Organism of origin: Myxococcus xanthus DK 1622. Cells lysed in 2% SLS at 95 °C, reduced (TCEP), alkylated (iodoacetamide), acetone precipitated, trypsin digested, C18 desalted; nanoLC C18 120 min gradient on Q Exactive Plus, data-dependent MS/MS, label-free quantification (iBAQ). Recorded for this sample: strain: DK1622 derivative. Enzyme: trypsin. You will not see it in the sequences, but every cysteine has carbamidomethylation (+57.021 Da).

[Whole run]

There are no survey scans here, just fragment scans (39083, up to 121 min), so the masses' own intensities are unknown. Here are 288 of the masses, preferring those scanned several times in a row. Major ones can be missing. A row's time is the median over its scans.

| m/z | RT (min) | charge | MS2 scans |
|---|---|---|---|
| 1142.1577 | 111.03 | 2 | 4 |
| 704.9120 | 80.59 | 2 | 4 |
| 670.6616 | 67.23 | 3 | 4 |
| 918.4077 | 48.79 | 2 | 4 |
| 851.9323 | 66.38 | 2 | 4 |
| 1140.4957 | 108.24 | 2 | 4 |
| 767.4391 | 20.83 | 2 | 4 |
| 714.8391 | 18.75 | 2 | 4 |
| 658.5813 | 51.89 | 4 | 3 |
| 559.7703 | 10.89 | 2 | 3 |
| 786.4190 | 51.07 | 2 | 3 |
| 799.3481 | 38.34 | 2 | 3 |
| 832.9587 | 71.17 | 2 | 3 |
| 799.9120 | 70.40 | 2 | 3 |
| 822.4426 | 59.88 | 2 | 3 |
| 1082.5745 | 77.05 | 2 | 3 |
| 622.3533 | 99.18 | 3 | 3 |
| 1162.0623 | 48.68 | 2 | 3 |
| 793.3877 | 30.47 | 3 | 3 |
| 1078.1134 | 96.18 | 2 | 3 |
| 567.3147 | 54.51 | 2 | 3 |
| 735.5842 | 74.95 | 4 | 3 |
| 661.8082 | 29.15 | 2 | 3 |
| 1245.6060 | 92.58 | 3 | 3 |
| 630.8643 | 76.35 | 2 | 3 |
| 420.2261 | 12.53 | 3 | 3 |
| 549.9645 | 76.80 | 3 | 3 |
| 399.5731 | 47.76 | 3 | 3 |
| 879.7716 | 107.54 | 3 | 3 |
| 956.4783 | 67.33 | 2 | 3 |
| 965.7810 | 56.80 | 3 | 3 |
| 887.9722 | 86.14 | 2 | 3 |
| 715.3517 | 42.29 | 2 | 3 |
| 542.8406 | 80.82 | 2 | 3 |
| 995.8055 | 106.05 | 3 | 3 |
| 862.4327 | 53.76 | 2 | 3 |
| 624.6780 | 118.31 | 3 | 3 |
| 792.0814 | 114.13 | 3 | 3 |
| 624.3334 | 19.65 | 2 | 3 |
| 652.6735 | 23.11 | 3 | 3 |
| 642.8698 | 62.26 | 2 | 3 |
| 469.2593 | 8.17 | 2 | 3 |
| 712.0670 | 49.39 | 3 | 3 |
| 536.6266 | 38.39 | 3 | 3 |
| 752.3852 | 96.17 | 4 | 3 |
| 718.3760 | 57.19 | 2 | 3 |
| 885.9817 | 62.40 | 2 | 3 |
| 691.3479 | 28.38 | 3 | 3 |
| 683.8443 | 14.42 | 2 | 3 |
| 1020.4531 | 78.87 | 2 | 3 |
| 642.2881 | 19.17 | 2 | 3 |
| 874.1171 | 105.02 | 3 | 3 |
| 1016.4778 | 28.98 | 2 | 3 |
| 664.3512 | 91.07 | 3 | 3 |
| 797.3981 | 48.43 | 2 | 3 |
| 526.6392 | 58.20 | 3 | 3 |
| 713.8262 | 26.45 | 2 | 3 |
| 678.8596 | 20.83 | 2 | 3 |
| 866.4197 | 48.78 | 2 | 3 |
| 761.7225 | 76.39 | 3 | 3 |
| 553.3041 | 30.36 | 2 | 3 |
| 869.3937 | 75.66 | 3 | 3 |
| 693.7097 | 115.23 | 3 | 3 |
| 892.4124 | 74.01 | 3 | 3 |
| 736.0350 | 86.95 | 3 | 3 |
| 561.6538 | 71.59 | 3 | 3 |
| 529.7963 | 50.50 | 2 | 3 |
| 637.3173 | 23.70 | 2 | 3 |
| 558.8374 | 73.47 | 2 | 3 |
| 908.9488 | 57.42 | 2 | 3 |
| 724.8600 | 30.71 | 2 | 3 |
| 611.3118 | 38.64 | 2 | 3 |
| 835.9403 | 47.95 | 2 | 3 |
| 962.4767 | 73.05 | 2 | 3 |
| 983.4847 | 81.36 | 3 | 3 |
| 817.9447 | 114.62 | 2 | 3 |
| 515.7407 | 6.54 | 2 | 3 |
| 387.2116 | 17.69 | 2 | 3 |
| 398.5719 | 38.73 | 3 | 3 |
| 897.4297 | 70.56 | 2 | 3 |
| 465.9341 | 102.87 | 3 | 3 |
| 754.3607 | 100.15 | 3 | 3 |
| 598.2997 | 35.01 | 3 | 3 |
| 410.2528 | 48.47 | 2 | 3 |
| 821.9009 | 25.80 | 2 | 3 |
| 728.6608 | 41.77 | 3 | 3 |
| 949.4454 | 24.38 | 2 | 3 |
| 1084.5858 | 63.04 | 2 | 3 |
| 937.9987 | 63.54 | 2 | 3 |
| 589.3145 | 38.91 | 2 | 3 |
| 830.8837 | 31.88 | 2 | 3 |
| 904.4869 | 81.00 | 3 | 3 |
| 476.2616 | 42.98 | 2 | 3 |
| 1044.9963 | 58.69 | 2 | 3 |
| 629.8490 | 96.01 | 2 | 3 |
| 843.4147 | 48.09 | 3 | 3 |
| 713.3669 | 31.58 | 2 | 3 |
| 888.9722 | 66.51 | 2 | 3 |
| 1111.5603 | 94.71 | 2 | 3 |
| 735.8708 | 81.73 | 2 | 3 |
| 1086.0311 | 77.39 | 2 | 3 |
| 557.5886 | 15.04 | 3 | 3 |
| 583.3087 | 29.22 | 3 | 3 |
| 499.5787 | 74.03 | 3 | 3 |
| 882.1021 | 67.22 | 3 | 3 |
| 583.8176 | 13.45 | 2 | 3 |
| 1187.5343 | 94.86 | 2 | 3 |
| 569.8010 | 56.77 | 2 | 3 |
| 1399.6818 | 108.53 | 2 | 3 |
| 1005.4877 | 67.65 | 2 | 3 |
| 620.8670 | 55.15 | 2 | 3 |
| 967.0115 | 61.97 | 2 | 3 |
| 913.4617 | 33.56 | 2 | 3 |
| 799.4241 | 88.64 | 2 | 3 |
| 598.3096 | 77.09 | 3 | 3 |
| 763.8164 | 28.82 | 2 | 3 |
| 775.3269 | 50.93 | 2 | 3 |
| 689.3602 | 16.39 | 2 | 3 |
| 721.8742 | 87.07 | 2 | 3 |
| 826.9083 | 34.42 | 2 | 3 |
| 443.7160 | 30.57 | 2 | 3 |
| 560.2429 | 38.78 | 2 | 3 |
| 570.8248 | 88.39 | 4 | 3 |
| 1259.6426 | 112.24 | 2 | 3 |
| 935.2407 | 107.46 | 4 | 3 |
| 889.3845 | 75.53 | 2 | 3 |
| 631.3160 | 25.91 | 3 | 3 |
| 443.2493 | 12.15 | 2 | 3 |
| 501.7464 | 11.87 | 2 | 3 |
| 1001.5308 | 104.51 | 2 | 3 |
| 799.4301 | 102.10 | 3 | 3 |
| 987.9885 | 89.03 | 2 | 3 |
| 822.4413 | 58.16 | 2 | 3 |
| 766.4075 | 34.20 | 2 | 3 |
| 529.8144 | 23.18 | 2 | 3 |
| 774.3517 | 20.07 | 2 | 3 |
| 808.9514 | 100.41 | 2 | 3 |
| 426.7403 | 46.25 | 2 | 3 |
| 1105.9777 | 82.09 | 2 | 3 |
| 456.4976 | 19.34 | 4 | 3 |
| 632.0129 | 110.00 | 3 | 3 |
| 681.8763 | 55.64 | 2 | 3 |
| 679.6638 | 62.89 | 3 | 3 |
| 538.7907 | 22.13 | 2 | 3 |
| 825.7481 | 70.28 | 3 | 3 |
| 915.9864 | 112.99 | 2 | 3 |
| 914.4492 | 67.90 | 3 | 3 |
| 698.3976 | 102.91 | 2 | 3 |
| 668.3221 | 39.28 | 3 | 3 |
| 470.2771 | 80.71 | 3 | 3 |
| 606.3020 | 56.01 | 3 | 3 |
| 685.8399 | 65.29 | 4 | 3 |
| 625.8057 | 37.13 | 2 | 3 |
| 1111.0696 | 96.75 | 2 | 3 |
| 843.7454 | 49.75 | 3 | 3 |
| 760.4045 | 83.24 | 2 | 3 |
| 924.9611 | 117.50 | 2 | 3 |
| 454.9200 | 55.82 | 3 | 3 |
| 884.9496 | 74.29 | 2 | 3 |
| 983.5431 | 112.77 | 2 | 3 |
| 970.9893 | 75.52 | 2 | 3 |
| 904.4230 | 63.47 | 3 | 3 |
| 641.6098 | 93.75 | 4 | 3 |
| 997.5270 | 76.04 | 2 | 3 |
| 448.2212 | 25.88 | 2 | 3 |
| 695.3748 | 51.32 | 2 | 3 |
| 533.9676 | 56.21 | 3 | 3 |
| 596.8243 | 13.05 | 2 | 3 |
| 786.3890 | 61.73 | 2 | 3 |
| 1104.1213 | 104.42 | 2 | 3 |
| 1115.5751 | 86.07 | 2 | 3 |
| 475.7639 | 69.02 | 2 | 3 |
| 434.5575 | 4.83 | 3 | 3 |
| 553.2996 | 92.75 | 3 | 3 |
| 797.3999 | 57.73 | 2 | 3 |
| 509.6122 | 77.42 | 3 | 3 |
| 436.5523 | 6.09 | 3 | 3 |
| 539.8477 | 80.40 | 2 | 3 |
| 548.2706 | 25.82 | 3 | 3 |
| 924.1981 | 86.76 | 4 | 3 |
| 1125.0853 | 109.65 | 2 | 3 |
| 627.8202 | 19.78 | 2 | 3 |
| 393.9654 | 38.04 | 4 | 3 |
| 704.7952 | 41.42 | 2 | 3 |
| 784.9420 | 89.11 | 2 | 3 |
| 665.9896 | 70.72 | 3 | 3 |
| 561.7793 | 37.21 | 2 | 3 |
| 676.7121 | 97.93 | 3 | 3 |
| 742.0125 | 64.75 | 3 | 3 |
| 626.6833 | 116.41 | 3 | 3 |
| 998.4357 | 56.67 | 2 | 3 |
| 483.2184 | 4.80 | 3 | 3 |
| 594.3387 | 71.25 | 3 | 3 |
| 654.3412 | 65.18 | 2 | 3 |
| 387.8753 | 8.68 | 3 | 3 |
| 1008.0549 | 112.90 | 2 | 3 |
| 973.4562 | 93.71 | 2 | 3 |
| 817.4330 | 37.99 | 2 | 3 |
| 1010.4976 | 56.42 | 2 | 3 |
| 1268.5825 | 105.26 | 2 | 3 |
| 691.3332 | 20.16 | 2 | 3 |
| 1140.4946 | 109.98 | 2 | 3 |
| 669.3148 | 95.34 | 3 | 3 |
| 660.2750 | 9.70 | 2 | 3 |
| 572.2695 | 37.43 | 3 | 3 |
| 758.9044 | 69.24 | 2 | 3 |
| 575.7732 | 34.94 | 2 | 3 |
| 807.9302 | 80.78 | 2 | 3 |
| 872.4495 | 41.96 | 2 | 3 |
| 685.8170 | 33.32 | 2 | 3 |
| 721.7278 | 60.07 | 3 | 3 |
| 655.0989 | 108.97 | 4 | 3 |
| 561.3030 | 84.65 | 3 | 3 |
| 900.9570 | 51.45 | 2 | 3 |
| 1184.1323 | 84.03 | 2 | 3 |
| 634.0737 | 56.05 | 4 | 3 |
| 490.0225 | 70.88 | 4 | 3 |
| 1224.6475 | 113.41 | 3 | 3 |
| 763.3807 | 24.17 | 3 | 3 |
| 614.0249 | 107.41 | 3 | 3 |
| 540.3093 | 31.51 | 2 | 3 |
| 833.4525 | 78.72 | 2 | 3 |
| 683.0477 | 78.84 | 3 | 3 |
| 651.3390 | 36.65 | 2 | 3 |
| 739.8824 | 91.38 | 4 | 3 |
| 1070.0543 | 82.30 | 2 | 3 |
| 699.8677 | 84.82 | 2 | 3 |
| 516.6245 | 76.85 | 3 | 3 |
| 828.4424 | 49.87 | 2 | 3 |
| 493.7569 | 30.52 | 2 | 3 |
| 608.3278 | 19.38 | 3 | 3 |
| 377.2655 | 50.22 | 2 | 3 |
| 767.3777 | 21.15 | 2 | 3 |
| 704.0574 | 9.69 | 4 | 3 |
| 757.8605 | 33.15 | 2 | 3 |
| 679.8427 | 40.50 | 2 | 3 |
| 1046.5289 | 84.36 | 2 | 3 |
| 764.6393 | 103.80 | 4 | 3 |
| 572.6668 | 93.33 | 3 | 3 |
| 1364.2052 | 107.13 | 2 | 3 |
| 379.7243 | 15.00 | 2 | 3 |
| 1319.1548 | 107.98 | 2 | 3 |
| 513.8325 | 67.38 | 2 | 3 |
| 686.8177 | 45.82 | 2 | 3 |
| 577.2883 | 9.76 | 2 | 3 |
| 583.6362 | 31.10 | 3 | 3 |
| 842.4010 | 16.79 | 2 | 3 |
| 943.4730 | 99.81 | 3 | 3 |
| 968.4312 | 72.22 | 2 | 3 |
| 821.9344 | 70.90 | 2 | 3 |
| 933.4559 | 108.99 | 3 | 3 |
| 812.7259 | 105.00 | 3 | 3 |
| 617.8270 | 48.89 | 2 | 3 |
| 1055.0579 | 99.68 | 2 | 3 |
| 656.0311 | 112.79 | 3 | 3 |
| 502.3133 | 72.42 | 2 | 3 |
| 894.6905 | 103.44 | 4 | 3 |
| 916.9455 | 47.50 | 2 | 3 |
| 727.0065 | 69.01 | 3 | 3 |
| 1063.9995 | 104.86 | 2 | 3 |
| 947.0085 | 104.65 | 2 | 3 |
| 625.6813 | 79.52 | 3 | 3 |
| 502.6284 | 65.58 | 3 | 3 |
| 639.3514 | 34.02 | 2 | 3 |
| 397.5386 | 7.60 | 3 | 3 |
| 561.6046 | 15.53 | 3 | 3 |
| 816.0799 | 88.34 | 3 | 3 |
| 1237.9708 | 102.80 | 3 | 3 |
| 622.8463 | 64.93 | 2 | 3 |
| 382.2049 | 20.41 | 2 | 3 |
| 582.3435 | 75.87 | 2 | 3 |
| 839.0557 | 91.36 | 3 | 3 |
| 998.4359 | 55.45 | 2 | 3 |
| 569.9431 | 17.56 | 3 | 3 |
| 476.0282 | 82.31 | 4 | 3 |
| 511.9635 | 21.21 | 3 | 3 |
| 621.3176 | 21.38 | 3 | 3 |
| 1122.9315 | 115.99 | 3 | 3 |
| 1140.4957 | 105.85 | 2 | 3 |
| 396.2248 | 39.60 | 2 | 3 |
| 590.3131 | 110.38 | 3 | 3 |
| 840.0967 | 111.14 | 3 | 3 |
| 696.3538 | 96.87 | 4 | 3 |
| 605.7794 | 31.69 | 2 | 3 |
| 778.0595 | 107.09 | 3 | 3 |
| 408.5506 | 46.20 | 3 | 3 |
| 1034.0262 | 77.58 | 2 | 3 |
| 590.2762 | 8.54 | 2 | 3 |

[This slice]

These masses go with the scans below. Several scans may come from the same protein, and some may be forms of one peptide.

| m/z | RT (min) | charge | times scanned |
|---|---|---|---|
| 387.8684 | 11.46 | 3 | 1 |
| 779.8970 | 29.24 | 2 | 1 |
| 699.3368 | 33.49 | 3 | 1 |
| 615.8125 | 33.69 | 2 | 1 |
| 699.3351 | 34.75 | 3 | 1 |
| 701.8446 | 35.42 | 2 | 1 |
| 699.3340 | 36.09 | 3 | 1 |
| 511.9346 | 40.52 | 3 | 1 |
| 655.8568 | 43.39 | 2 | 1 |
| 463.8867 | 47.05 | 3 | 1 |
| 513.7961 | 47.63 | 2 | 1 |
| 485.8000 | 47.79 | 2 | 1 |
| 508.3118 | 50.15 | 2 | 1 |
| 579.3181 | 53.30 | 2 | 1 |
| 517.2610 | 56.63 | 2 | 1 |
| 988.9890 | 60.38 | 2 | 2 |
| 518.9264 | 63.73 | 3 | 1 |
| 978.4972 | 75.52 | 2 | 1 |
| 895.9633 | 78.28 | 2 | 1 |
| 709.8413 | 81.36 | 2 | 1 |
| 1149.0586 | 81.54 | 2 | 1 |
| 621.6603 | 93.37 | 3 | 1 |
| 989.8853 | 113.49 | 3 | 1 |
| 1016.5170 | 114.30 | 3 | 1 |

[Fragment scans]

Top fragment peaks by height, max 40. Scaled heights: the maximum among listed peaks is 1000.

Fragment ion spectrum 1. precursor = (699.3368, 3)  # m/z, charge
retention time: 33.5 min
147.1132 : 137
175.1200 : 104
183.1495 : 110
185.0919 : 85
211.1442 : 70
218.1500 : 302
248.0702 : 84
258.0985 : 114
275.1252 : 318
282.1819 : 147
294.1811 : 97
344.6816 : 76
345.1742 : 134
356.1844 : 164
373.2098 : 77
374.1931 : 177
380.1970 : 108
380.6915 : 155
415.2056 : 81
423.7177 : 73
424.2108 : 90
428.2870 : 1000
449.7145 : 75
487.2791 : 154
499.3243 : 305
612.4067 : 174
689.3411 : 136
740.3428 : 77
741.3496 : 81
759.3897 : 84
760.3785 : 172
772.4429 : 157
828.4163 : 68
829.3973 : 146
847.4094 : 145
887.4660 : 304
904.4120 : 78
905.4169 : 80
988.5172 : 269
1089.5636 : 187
Fragment ions: y1 at 175.1200, b7 at 760.3785, b7++ at 380.6915, b8 at 847.4094, b8++ at 424.2108, b8-H2O at 829.3973, b8-H2O++ at 415.2056
Interpretation: GTRMSNLSASEMNTELAQR 0.60
From: Uncharacterized protein (HNV28_30940, A0A7Y4INT8), if the peptide is right

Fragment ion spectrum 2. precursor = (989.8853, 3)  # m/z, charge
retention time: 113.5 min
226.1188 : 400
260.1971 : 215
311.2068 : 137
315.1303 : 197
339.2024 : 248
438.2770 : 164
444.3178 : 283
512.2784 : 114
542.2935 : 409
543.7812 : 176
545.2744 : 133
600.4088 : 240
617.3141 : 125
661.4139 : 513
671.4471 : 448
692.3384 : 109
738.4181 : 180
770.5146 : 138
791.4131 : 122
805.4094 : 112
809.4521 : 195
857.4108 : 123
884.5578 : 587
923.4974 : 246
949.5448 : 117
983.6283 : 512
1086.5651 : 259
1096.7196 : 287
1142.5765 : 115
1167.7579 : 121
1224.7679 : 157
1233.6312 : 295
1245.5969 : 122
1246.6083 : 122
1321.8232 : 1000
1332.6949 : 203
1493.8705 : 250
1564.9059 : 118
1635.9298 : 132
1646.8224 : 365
Fragment ions: y2 at 260.1971, y4 at 444.3178, y6 at 600.4088, y7 at 671.4471, y8 at 770.5146, y9 at 884.5578, y10 at 983.6283, y11 at 1096.7196, y12 at 1167.7579, y13 at 1224.7679, y14 at 1321.8232, y14++ at 661.4139, y16 at 1493.8705, y17 at 1564.9059, y18 at 1635.9298, b5 at 542.2935, b7 at 738.4181, b8 at 809.4521, b9 at 923.4974, b10 at 1086.5651, b10++ at 543.7812, b11 at 1233.6312, b11++ at 617.3141, b12 at 1332.6949, b16 at 1646.8224, b2-NH3 at 226.1188, internal AAGD at 315.1303, internal PGAL at 339.2024, internal PVANY at 545.2744, internal PVANYF at 692.3384
Interpretation: NKADLPVANYFVAAGDPGALVNVAGVAILK 0.99
From: Iron ABC transporter, periplasmic iron-binding protein (MXAN_0770, Q1DE87)

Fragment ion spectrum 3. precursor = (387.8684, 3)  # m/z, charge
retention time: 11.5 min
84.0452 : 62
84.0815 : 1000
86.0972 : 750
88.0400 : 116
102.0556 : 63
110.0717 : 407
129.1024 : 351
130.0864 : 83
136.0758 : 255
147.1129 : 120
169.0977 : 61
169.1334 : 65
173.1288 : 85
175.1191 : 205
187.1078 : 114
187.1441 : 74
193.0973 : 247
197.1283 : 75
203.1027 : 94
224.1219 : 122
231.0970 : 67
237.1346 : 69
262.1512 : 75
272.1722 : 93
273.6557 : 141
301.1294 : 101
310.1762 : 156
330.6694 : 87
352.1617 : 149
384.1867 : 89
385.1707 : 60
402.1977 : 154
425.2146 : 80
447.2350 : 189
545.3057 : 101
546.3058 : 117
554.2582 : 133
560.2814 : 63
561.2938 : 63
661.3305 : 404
Fragment ions: none
Interpretation: not identified

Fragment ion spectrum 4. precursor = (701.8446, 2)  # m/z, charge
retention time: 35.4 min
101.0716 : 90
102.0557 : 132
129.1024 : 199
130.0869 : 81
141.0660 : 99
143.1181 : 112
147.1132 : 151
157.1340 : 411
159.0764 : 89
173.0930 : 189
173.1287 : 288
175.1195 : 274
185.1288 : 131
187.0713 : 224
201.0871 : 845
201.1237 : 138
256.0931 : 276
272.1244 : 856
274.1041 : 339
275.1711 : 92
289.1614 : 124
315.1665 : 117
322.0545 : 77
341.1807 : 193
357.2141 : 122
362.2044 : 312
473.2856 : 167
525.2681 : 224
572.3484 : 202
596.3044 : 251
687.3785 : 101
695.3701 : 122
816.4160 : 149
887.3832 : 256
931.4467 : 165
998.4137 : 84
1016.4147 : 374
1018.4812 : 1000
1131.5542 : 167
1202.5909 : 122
Fragment ions: y1 at 175.1195, y2 at 289.1614, y4 at 473.2856, y5 at 572.3484, y6 at 687.3785, y7 at 816.4160, y8 at 931.4467, y9 at 1018.4812, y10 at 1131.5542, y11 at 1202.5909, b2 at 201.0871, b3 at 272.1244, a2 at 173.0930, internal AI-CO at 157.1340, internal IS-CO at 173.1287, internal AI at 185.1288, internal IS at 201.1237, imm(E) at 102.0557
Interpretation: AEAISDEDVAINR 0.99
From: Methylthioribose-1-phosphate isomerase (mtnA, Q1CYL4)

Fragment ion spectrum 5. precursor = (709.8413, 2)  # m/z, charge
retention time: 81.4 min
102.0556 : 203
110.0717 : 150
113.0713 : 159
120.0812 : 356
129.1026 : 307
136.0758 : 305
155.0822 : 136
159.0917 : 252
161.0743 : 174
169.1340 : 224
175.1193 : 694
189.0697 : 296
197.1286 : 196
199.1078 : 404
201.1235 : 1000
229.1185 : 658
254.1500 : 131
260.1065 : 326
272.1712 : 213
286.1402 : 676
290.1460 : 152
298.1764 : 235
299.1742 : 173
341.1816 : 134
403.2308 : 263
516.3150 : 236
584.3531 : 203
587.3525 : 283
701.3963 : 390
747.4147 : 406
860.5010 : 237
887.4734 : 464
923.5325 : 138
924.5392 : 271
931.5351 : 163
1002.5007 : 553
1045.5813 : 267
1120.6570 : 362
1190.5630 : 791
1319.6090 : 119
Fragment ions: y1 at 175.1193, y2 at 290.1460, y3 at 403.2308, y4 at 516.3150, y5 at 587.3525, y6 at 701.3963, y7 at 887.4734, y8 at 1002.5007, y10 at 1190.5630, y11 at 1319.6090, b2 at 229.1185, b3 at 286.1402, a2 at 201.1235, internal GM-CO at 161.0743, internal GM at 189.0697, internal NAL at 299.1742, imm(E) at 102.0556, imm(W) at 159.0917
Interpretation: VEGMDWNALLDR 0.99
From: Acetyltransferase, GNAT family (MXAN_2367, Q1D9T6)

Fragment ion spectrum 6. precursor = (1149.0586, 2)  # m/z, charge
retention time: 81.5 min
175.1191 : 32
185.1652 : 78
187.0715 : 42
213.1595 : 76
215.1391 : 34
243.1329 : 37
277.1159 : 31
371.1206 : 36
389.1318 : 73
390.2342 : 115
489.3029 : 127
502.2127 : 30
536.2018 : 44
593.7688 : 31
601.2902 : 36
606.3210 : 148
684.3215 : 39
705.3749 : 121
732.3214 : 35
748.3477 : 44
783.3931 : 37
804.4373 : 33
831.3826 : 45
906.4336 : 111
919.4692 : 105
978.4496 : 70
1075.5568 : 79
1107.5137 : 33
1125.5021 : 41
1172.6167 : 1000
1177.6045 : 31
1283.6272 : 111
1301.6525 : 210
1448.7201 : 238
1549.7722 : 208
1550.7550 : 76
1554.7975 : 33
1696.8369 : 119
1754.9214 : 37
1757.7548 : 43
Fragment ions: y4 at 390.2342, y5 at 489.3029, y7 at 705.3749, y8 at 804.4373, y9 at 919.4692, y11 at 1075.5568, y12 at 1172.6167, y13 at 1301.6525, y14 at 1448.7201, y15 at 1549.7722, y16 at 1696.8369, b2 at 213.1595, b6 at 601.2902, b7 at 748.3477, b10 at 1125.5021, y13-H2O at 1283.6272, b8-H2O at 831.3826, b9-H2O at 978.4496, b10-H2O at 1107.5137, a2 at 185.1652, internal GE at 187.0715, internal EF at 277.1159, internal SDGE at 389.1318
Interpretation: LVSDGEFTFEPGVDVTDVGSVK 0.99
From: DNA 3'-5' helicase II (BHS09_27440, A0AAE6G3R7)

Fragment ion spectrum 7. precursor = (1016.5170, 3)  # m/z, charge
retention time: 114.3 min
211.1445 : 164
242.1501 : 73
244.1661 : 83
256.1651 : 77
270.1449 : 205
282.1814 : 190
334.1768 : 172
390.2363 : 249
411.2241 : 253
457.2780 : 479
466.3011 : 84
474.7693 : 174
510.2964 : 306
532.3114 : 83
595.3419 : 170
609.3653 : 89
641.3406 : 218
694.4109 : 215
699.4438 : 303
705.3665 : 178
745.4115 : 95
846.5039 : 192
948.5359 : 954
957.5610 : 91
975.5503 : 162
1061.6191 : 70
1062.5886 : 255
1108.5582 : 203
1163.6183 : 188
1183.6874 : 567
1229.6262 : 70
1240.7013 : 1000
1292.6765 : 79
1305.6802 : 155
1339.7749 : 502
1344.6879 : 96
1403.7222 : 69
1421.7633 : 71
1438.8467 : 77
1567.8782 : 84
Fragment ions: y4 at 390.2363, y7 at 699.4438, y8 at 846.5039, y9 at 975.5503, y10 at 1062.5886, y11 at 1163.6183, y12 at 1292.6765, b3 at 256.1651, b5 at 532.3114, y13-NH3 at 1403.7222, b12-NH3 at 1229.6262
Interpretation: LAAYLLDADAQTYFAQETSEFPLVSGVK 0.90
From: Iron ABC transporter, periplasmic iron-binding protein (MXAN_0770, Q1DE87)
Apparently also in the isolation window: LAPLAEVVGPLFGAQIPAAAK [z=2] - b3 at 282.1814, y5 at 457.2780, b5 at 466.3011, b6 at 595.3419, b7 at 694.4109, y12 at 1183.6874, y13 at 1240.7013, y14 at 1339.7749, y15 at 1438.8467, y16 at 1567.8782

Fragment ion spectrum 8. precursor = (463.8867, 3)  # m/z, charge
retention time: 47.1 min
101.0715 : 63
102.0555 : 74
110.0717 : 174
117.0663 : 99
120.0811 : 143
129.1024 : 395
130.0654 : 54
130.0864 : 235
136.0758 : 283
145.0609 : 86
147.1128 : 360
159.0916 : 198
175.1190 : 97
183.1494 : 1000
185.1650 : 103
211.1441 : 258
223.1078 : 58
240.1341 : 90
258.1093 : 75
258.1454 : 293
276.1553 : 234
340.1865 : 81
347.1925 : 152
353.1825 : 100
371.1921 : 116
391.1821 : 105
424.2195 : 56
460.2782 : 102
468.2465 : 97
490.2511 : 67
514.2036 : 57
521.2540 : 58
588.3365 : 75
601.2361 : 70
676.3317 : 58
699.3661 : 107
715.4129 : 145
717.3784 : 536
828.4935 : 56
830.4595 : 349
Fragment ions: y1 at 147.1128, y2 at 276.1553, y3 at 391.1821, y4 at 490.2511, y5 at 676.3317, y8++ at 521.2540, b2 at 145.0609, b6 at 601.2361, y1-H2O at 129.1024, y1-NH3 at 130.0864, y2-H2O at 258.1454, a2 at 117.0663, imm(E) at 102.0555, imm(H) at 110.0717, imm(F) at 120.0811, imm(W) at 159.0916
Interpretation: SGGFHDIWVDEK 0.99
From: Acetyltransferase, GNAT family (MXAN_2367, Q1D9T6)

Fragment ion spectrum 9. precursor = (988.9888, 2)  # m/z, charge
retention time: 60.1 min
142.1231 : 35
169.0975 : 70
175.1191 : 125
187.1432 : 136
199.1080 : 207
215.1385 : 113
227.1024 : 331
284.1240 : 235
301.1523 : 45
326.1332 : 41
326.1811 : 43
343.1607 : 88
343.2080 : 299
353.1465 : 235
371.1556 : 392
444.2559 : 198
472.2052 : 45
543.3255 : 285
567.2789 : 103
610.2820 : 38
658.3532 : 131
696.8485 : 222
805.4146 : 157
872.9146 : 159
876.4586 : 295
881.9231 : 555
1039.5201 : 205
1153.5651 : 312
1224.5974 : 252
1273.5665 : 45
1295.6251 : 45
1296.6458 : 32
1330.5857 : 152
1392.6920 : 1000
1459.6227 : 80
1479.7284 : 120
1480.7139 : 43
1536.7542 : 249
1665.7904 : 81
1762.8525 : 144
Fragment ions: y1 at 175.1191, y3 at 343.2080, y4 at 444.2559, y5 at 543.3255, y6 at 658.3532, y7 at 805.4146, y8 at 876.4586, y9 at 1039.5201, y10 at 1153.5651, y11 at 1224.5974, y13 at 1392.6920, y13++ at 696.8485, y14 at 1479.7284, y15 at 1536.7542, y16 at 1665.7904, y17 at 1762.8525, y17++ at 881.9231, b2 at 215.1385, y3-NH3 at 326.1811, y17-H2O++ at 872.9146, b6-H2O at 567.2789, a2 at 187.1432, internal PA at 169.0975, internal TP at 199.1080, internal PE at 227.1024, internal PEG at 284.1240, internal PEGS at 371.1556
Interpretation: ITPEGSPAANYAFDVTPAR 0.99
From: Methylthioribose-1-phosphate isomerase (mtnA, Q1CYL4)

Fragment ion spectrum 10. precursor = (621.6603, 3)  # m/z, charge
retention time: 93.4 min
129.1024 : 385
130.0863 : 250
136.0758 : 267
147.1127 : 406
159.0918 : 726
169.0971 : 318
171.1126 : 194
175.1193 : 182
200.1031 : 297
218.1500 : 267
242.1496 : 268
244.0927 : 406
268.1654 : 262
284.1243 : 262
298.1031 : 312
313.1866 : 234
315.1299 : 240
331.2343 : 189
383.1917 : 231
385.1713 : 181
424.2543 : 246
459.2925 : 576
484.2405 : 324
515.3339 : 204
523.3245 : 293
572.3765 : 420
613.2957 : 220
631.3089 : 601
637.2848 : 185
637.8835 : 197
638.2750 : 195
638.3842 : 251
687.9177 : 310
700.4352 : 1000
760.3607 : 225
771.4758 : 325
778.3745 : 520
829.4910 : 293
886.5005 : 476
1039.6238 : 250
Fragment ions: y1 at 147.1127, y2 at 218.1500, y3 at 331.2343, y5 at 459.2925, y6 at 572.3765, y8 at 700.4352, y9 at 771.4758, y10 at 886.5005, b4 at 385.1713, b5 at 484.2405, b6 at 631.3089, b7 at 778.3745, y1-H2O at 129.1024, y1-NH3 at 130.0863, b6-H2O at 613.2957, b7-H2O at 760.3607, a2 at 171.1126, a3 at 242.1496, internal PA at 169.0971, internal AQ at 200.1031, internal QD at 244.0927, internal PAD at 284.1243, internal AGAL at 313.1866, internal AQD at 315.1299, internal PADV at 383.1917
Interpretation: TPADVFFAQDAGALGALAK 0.99
From: Iron ABC transporter, periplasmic iron-binding protein (MXAN_0770, Q1DE87)

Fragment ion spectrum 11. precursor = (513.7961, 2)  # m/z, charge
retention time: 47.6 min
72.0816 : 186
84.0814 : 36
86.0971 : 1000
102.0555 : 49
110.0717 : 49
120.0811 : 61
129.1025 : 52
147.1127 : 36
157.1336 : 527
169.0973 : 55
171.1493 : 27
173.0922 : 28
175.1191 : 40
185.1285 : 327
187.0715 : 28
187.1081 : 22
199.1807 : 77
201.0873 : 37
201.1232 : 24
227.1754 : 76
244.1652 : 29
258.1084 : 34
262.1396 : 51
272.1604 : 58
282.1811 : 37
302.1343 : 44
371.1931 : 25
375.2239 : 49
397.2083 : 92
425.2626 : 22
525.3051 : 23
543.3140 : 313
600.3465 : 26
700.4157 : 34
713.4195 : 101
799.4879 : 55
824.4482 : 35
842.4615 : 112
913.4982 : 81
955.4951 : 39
Fragment ions: y1 at 147.1127, y2 at 262.1396, y3 at 375.2239, y5 at 543.3140, y5++ at 272.1604, y7 at 713.4195, y8 at 842.4615, y9 at 913.4982, b2 at 185.1285, b4 at 371.1931, y1-H2O at 129.1025, y5-H2O at 525.3051, y8-H2O at 824.4482, a2 at 157.1336, internal PA at 169.0973, internal AE-CO at 173.0922, internal EG at 187.0715, internal AE at 201.0873, internal AEG at 258.1084, internal LPA at 282.1811, internal EGLP at 397.2083, imm(K-NH3) at 84.0814, imm(L/I) at 86.0971, imm(E) at 102.0555
Interpretation: LAEGLPALDK 0.99
From: Iron ABC transporter, periplasmic iron-binding protein (MXAN_0770, Q1DE87)

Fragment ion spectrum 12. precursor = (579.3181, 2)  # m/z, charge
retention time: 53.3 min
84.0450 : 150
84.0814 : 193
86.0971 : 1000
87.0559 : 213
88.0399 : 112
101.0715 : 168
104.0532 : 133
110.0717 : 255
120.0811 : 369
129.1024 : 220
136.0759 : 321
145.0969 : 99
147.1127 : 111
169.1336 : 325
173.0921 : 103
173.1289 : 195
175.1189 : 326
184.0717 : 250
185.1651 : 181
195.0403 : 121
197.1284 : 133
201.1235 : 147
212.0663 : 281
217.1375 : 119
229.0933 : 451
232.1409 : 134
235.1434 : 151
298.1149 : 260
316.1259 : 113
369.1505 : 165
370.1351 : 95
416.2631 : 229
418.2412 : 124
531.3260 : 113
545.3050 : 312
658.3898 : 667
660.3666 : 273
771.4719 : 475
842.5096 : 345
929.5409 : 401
Fragment ions: y1 at 175.1189, y2 at 232.1409, y4 at 416.2631, y5 at 545.3050, y6 at 658.3898, y7 at 771.4719, y8 at 842.5096, y9 at 929.5409, b2 at 229.0933, b3 at 316.1259, b2-NH3 at 212.0663, b3-H2O at 298.1149, b4-H2O at 369.1505, b4-NH3 at 370.1351, a1 at 87.0559, imm(E-H2O) at 84.0450, imm(L/I) at 86.0971
Interpretation: NNSAIIEALGR 0.99
From: Iron ABC transporter, periplasmic iron-binding protein (MXAN_0770, Q1DE87)

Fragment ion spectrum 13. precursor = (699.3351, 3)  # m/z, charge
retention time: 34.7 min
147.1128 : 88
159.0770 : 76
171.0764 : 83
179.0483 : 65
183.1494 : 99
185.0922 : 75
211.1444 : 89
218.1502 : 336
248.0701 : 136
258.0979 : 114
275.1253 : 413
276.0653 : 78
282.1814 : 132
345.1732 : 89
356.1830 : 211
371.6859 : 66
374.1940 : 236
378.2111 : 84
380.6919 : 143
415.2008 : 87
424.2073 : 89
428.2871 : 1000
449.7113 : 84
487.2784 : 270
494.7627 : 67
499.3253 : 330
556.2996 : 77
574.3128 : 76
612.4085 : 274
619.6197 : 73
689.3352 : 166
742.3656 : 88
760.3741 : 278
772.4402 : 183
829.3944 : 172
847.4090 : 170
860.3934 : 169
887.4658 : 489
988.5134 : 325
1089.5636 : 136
Fragment ions: b2 at 159.0770, b7 at 760.3741, b7++ at 380.6919, b8 at 847.4090, b8++ at 424.2073, b7-H2O at 742.3656, b7-H2O++ at 371.6859, b8-H2O at 829.3944, b8-H2O++ at 415.2008
Interpretation: GTRMSNLSASEMNTELAQR 0.45
From: Uncharacterized protein (HNV28_30940, A0A7Y4INT8), if the peptide is right

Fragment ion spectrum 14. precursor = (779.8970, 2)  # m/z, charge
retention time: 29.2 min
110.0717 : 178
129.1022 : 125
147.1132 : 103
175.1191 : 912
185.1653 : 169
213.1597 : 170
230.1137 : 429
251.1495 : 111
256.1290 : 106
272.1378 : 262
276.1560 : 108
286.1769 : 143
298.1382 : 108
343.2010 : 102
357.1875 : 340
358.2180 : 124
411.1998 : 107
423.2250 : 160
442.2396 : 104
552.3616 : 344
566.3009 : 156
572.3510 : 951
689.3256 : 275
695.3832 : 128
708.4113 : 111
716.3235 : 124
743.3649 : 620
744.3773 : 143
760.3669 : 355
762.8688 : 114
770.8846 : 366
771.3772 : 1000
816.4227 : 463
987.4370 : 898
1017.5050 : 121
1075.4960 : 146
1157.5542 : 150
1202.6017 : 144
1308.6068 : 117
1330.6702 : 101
Compared with scan 4, the neutral mass is about 156.10 Da heavier. Shared peaks include scan 4's y1, y5, y7 and y11. Moved by the same mass: that scan's b2 to 357.1875 (b3 here).
Fragment ions: y1 at 175.1191, y5 at 572.3510, y7 at 816.4227, y11 at 1202.6017, b3 at 357.1875, b7 at 743.3649, b9 at 987.4370, y2-NH3 at 272.1378, b4-NH3 at 411.1998, parent-H2O++ at 770.8846, parent-NH3++ at 771.3772
Interpretation: RAEAISDEDVAINR 0.90
From: Methylthioribose-1-phosphate isomerase (mtnA, Q1CYL4)

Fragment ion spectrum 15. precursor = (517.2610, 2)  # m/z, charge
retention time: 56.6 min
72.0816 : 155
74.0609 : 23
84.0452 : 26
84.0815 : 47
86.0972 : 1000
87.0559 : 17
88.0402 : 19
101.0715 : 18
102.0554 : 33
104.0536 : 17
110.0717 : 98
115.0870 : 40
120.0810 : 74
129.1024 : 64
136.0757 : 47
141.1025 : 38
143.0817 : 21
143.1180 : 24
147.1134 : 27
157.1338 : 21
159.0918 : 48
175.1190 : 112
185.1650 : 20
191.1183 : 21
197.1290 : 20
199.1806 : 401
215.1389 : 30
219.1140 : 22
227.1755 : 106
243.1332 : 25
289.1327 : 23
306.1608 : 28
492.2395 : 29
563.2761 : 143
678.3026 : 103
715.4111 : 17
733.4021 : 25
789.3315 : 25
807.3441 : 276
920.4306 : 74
Fragment ions: y1 at 175.1190, y2 at 306.1608, y3 at 492.2395, y4 at 563.2761, y5 at 678.3026, y6 at 807.3441, y7 at 920.4306, b2 at 227.1755, y2-NH3 at 289.1327, y6-H2O at 789.3315, a2 at 199.1806, internal LE-CO at 215.1389, internal LE at 243.1332, imm(E-H2O) at 84.0452, imm(L/I) at 86.0972, imm(D) at 88.0402, imm(E) at 102.0554, imm(M) at 104.0536, imm(W) at 159.0918
Interpretation: LLEDAWMR 0.99
From: Methylthioribose-1-phosphate isomerase (mtnA, Q1CYL4)

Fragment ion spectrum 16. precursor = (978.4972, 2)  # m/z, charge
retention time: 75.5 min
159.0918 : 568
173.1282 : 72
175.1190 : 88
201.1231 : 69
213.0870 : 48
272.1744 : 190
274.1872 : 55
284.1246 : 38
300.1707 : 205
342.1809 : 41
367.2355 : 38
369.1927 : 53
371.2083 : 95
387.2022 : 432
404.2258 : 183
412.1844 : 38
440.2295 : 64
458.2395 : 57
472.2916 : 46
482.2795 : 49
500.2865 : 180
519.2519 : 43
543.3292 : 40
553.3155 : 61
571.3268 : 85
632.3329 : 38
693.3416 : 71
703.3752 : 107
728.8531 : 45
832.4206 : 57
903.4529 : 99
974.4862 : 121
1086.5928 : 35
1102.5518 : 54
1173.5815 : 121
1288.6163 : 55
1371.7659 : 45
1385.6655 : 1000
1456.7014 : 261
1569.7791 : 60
Fragment ions: y1 at 175.1190, y3 at 404.2258, y4 at 519.2519, y5 at 632.3329, y6 at 703.3752, y7 at 832.4206, y8 at 903.4529, y9 at 974.4862, y10 at 1102.5518, y11 at 1173.5815, y12 at 1288.6163, y13 at 1385.6655, y13++ at 693.3416, y14 at 1456.7014, y14++ at 728.8531, y15 at 1569.7791, b2 at 201.1231, b3 at 387.2022, b4 at 500.2865, b5 at 571.3268, b3-H2O at 369.1927, b4-H2O at 482.2795, b5-H2O at 553.3155, a2 at 173.1282, a4 at 472.2916, a5 at 543.3292, internal PD at 213.0870, internal IW-CO at 272.1744, internal APD at 284.1246, internal IW at 300.1707, internal WLA at 371.2083, internal PDAQ at 412.1844, imm(W) at 159.0918
Interpretation: SIWLAPDAQAAEAIDQTR 0.99
From: Methylthioribose-1-phosphate isomerase (mtnA, Q1CYL4)

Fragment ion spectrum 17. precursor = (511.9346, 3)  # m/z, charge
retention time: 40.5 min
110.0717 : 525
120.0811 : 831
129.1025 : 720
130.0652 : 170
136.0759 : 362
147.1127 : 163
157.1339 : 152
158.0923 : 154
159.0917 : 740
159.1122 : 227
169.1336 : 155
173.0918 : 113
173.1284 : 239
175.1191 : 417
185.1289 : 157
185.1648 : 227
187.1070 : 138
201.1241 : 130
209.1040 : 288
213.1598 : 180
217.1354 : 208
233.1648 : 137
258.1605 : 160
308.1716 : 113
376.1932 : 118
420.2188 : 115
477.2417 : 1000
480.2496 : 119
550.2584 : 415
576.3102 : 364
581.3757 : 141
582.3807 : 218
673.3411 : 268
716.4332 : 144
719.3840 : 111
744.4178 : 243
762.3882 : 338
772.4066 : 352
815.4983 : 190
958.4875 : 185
Fragment ions: y1 at 175.1191, y4 at 420.2188, y5 at 477.2417, y6 at 576.3102, y7 at 762.3882, b6 at 673.3411, b7 at 772.4066, b8 at 958.4875, y1-NH3 at 158.0923, a7 at 744.4178, imm(F) at 120.0811, imm(W) at 159.0917
Interpretation: FRSPQGVWVGTSGR 0.90
From: Iron ABC transporter, periplasmic iron-binding protein (MXAN_0770, Q1DE87)

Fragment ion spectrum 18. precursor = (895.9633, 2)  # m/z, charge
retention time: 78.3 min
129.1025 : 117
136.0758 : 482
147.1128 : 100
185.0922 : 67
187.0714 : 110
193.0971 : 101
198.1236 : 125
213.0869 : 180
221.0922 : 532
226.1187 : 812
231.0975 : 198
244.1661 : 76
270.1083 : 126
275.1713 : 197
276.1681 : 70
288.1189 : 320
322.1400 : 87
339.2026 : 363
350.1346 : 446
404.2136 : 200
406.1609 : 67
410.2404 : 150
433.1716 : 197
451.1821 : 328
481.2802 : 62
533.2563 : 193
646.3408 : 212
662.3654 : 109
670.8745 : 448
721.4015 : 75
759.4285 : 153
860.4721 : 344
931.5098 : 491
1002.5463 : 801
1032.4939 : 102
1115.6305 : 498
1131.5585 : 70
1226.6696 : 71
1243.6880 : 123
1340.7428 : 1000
Fragment ions: y1 at 147.1128, y3 at 275.1713, y4 at 404.2136, y5 at 533.2563, y6 at 646.3408, y7 at 759.4285, y8 at 860.4721, y9 at 931.5098, y10 at 1002.5463, y11 at 1115.6305, y12 at 1243.6880, y13 at 1340.7428, y13++ at 670.8745, y14++ at 721.4015, b2 at 221.0922, b3 at 350.1346, b4 at 451.1821, b10 at 1032.4939, y1-H2O at 129.1025, y12-NH3 at 1226.6696, y13-NH3++ at 662.3654, b4-H2O at 433.1716, a2 at 193.0971, a3 at 322.1400, internal GE at 187.0714, internal PQ-CO at 198.1236, internal ET-H2O at 213.0869, internal PQ at 226.1187, internal ET at 231.0975, internal GET-H2O at 270.1083, internal GET at 288.1189, internal PQL at 339.2026, internal PQLA at 410.2404, internal PQLAA at 481.2802, imm(Y) at 136.0758
Interpretation: YGETPQLAATLLEEGAK 0.99
From: Iron ABC transporter, periplasmic iron-binding protein (MXAN_0770, Q1DE87)

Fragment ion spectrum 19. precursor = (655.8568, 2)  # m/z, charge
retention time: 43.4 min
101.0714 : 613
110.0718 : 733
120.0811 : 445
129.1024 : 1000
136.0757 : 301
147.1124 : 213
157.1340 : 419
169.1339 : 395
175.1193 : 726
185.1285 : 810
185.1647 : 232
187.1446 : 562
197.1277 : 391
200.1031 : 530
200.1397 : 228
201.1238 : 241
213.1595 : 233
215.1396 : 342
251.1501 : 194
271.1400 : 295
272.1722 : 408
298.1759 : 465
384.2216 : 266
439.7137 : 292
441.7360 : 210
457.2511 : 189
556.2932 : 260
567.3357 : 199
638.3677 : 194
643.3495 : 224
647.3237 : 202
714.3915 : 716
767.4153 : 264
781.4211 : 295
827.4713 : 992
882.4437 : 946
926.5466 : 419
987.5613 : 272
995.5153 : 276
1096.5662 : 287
Fragment ions: y1 at 175.1193, y5 at 567.3357, y6 at 638.3677, y7 at 767.4153, y8 at 882.4437, y9 at 995.5153, y10 at 1096.5662, b2 at 215.1396, b2-H2O at 197.1277, b3-H2O at 298.1759, a2 at 187.1446, imm(H) at 110.0718
Interpretation: LTTLDEAAHAIR 0.99
From: Methylthioribose-1-phosphate isomerase (mtnA, Q1CYL4)
Apparently also in the isolation window: IAAQVLAQTAAPR [z=2] - b2 at 185.1285, y2 at 272.1722, b4 at 384.2216, y6 at 643.3495, y7 at 714.3915, y8 at 827.4713, y9 at 926.5466

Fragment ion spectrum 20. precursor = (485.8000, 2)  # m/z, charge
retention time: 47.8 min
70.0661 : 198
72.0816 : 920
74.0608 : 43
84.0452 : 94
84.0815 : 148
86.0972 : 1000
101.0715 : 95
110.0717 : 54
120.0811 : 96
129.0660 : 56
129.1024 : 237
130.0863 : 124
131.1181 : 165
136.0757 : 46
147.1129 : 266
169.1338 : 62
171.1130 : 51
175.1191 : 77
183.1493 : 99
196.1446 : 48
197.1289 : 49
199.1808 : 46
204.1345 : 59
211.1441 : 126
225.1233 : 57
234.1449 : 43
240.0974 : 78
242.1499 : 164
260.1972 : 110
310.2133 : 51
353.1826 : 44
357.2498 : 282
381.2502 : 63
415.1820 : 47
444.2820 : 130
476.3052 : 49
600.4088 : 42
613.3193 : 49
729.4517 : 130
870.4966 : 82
Fragment ions: y1 at 147.1129, y2 at 234.1449, y4 at 444.2820, y7 at 729.4517, b2 at 242.1499, y1-H2O at 129.1024, y1-NH3 at 130.0863, b2-NH3 at 225.1233, imm(P) at 70.0661, imm(T) at 74.0608, imm(Q-NH3) at 84.0452, imm(K-NH3) at 84.0815, imm(L/I) at 86.0972, imm(Q) at 101.0715
Interpretation: LQLATPLSK 0.99
From: DNA 3'-5' helicase II (BHS09_27440, A0AAE6G3R7)

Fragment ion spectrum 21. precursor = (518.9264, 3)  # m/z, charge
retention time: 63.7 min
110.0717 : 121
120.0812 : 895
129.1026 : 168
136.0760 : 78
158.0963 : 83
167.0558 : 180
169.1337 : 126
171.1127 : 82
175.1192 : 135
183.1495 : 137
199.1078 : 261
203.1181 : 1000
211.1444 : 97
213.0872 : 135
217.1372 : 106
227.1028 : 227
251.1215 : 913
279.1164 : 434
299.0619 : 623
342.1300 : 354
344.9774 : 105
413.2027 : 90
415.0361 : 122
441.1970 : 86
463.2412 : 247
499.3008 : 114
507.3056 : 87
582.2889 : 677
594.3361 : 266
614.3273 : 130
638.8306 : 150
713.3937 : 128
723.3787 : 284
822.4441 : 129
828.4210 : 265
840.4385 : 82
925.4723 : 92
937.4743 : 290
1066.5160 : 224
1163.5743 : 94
Fragment ions: y4 at 507.3056, y5 at 594.3361, y6 at 723.3787, y7 at 822.4441, y8 at 937.4743, y9 at 1066.5160, y10 at 1163.5743, y10++ at 582.2889, y11++ at 638.8306, b2 at 279.1164, y1-H2O at 129.1026, a2 at 251.1215, internal LP-CO at 183.1495, internal PE-CO at 199.1078, internal LP at 211.1444, internal PE at 227.1028, internal PED at 342.1300, internal PEDV at 441.1970, imm(F) at 120.0812
Interpretation: FMLPEDVESGFRK 0.99
From: Acetyltransferase, GNAT family (MXAN_2367, Q1D9T6)

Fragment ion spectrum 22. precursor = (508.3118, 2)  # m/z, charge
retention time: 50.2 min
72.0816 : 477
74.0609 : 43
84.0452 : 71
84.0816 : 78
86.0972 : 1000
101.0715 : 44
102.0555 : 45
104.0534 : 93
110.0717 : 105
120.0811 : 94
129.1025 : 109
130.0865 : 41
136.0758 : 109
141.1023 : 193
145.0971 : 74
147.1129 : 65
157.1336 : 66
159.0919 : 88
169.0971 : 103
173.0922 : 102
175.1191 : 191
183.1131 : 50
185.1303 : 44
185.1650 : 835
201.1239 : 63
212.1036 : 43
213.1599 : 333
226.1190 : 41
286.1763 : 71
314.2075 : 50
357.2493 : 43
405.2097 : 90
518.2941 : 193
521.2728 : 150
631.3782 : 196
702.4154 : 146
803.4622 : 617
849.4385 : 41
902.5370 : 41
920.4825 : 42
Fragment ions: y1 at 175.1191, y3 at 405.2097, y4 at 518.2941, y5 at 631.3782, y6 at 702.4154, y7 at 803.4622, y8 at 902.5370, b2 at 213.1599, b3 at 314.2075, a2 at 185.1650, internal TA-CO at 145.0971, internal AL-CO at 157.1336, internal TA at 173.0922, internal VT-H2O at 183.1131, internal AL at 185.1303, internal VT at 201.1239, internal TAL at 286.1763, imm(V) at 72.0816, imm(T) at 74.0609, imm(E-H2O) at 84.0452, imm(L/I) at 86.0972, imm(E) at 102.0555
Interpretation: LVTALITER 0.99
From: Methylthioribose-1-phosphate isomerase (mtnA, Q1CYL4)

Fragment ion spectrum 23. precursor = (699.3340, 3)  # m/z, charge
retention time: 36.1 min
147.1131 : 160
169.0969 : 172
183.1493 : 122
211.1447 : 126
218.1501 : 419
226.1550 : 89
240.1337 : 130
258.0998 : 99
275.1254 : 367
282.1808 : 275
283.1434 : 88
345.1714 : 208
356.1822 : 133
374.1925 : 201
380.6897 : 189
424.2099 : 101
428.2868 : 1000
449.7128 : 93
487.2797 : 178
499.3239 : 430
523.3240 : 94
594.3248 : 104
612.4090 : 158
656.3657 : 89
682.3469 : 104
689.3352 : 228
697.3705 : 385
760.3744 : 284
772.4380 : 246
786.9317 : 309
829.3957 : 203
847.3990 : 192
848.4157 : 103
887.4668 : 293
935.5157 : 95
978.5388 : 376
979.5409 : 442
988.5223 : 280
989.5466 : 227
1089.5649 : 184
Fragment ions: none
Interpretation: unidentified

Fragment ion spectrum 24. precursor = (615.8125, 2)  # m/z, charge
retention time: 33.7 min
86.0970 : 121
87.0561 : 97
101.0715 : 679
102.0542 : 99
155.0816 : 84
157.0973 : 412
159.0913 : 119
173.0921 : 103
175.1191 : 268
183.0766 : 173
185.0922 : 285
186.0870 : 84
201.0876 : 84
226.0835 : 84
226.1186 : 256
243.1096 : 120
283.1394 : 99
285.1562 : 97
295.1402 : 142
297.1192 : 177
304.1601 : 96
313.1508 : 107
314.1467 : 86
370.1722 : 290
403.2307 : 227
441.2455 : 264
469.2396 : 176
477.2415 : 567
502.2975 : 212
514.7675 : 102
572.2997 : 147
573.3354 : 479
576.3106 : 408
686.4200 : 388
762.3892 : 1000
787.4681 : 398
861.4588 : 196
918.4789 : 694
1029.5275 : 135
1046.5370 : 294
Against scan 17, this peptide measures about 303.17 Da lighter. The peaks in common include scan 17's y1, y5, y6 and y7. Shifted by that mass: scan 17's b6 to 370.1722 (b4 here), b7 to 469.2396 (b5 here).
Fragment ions: y1 at 175.1191, y5 at 477.2415, y6 at 576.3106, y7 at 762.3892, y8 at 861.4588, y9 at 918.4789, y10 at 1046.5370, y11++ at 572.2997, b2 at 185.0922, b3 at 313.1508, b4 at 370.1722, b5 at 469.2396, y10-H2O++ at 514.7675, b3-H2O at 295.1402, a2 at 157.0973, a3 at 285.1562, a5 at 441.2455, internal QG at 186.0870, internal PQ at 226.1186, internal PQG at 283.1394, imm(Q) at 101.0715, imm(W) at 159.0913
Interpretation: SPQGVWVGTSGR 0.99
From: Iron ABC transporter, periplasmic iron-binding protein (MXAN_0770, Q1DE87)

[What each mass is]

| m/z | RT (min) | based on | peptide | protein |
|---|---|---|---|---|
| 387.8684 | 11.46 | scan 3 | unlabelled | - |
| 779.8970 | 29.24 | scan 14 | RAEAISDEDVAINR | mtnA |
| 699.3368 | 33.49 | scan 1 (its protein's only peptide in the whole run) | GTRMSNLSASEMNTELAQR (uncertain) | Uncharacterized protein (A0A7Y4INT8), if the peptide is right (rests on one peptide) |
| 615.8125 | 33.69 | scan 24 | SPQGVWVGTSGR | Iron ABC transporter, periplasmic iron-binding protein (Q1DE87) |
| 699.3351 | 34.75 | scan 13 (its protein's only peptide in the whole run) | GTRMSNLSASEMNTELAQR (only a guess) | Uncharacterized protein (A0A7Y4INT8), if the peptide is right (rests on one peptide) |
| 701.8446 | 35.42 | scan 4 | AEAISDEDVAINR | mtnA |
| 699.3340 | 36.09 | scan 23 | unlabelled | - |
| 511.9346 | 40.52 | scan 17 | FRSPQGVWVGTSGR | Iron ABC transporter, periplasmic iron-binding protein (Q1DE87) |
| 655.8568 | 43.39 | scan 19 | LTTLDEAAHAIR | mtnA |
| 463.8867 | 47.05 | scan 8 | SGGFHDIWVDEK | Acetyltransferase, GNAT family (Q1D9T6) |
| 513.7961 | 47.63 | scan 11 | LAEGLPALDK | Iron ABC transporter, periplasmic iron-binding protein (Q1DE87) |
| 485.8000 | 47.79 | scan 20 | LQLATPLSK | DNA 3'-5' helicase II (A0AAE6G3R7) |
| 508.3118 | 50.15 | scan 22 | LVTALITER | mtnA |
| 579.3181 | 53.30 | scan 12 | NNSAIIEALGR | Iron ABC transporter, periplasmic iron-binding protein (Q1DE87) |
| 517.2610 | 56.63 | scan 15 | LLEDAWMR | mtnA |
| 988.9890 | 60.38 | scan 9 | ITPEGSPAANYAFDVTPAR | mtnA |
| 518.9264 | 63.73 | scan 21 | FMLPEDVESGFRK | Acetyltransferase, GNAT family (Q1D9T6) |
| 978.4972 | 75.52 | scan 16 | SIWLAPDAQAAEAIDQTR | mtnA |
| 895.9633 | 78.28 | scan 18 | YGETPQLAATLLEEGAK | Iron ABC transporter, periplasmic iron-binding protein (Q1DE87) |
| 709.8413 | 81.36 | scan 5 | VEGMDWNALLDR | Acetyltransferase, GNAT family (Q1D9T6) |
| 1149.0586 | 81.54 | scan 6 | LVSDGEFTFEPGVDVTDVGSVK | DNA 3'-5' helicase II (A0AAE6G3R7) |
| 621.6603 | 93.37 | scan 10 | TPADVFFAQDAGALGALAK | Iron ABC transporter, periplasmic iron-binding protein (Q1DE87) |
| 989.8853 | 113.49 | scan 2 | NKADLPVANYFVAAGDPGALVNVAGVAILK | Iron ABC transporter, periplasmic iron-binding protein (Q1DE87) |
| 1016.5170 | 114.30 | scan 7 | LAAYLLDADAQTYFAQETSEFPLVSGVK | Iron ABC transporter, periplasmic iron-binding protein (Q1DE87) |

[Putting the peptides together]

- Scans 2, 7, 10, 11, 12, 17, 18 and 24: 8 peptides of Iron ABC transporter, periplasmic iron-binding protein (MXAN_0770, Q1DE87). These scans cover residues 53-88, 107-120, 194-204, 223-252 and 263-300 of its 327 residues.
- Scans 4, 9, 14, 15, 16, 19 and 22: 7 peptides of Methylthioribose-1-phosphate isomerase (mtnA, Q1CYL4). These scans cover residues 10-27, 37-48, 122-135, 144-151 and 319-346 of its 368 residues.
- Scans 5, 8 and 21: 3 peptides of Acetyltransferase, GNAT family (MXAN_2367, Q1D9T6). These scans cover residues 35-47 and 77-100 of its 164 residues.
- Scans 6 and 20: 2 peptides of DNA 3'-5' helicase II (BHS09_27440, A0AAE6G3R7). These scans cover residues 410-418 and 626-647 of its 706 residues.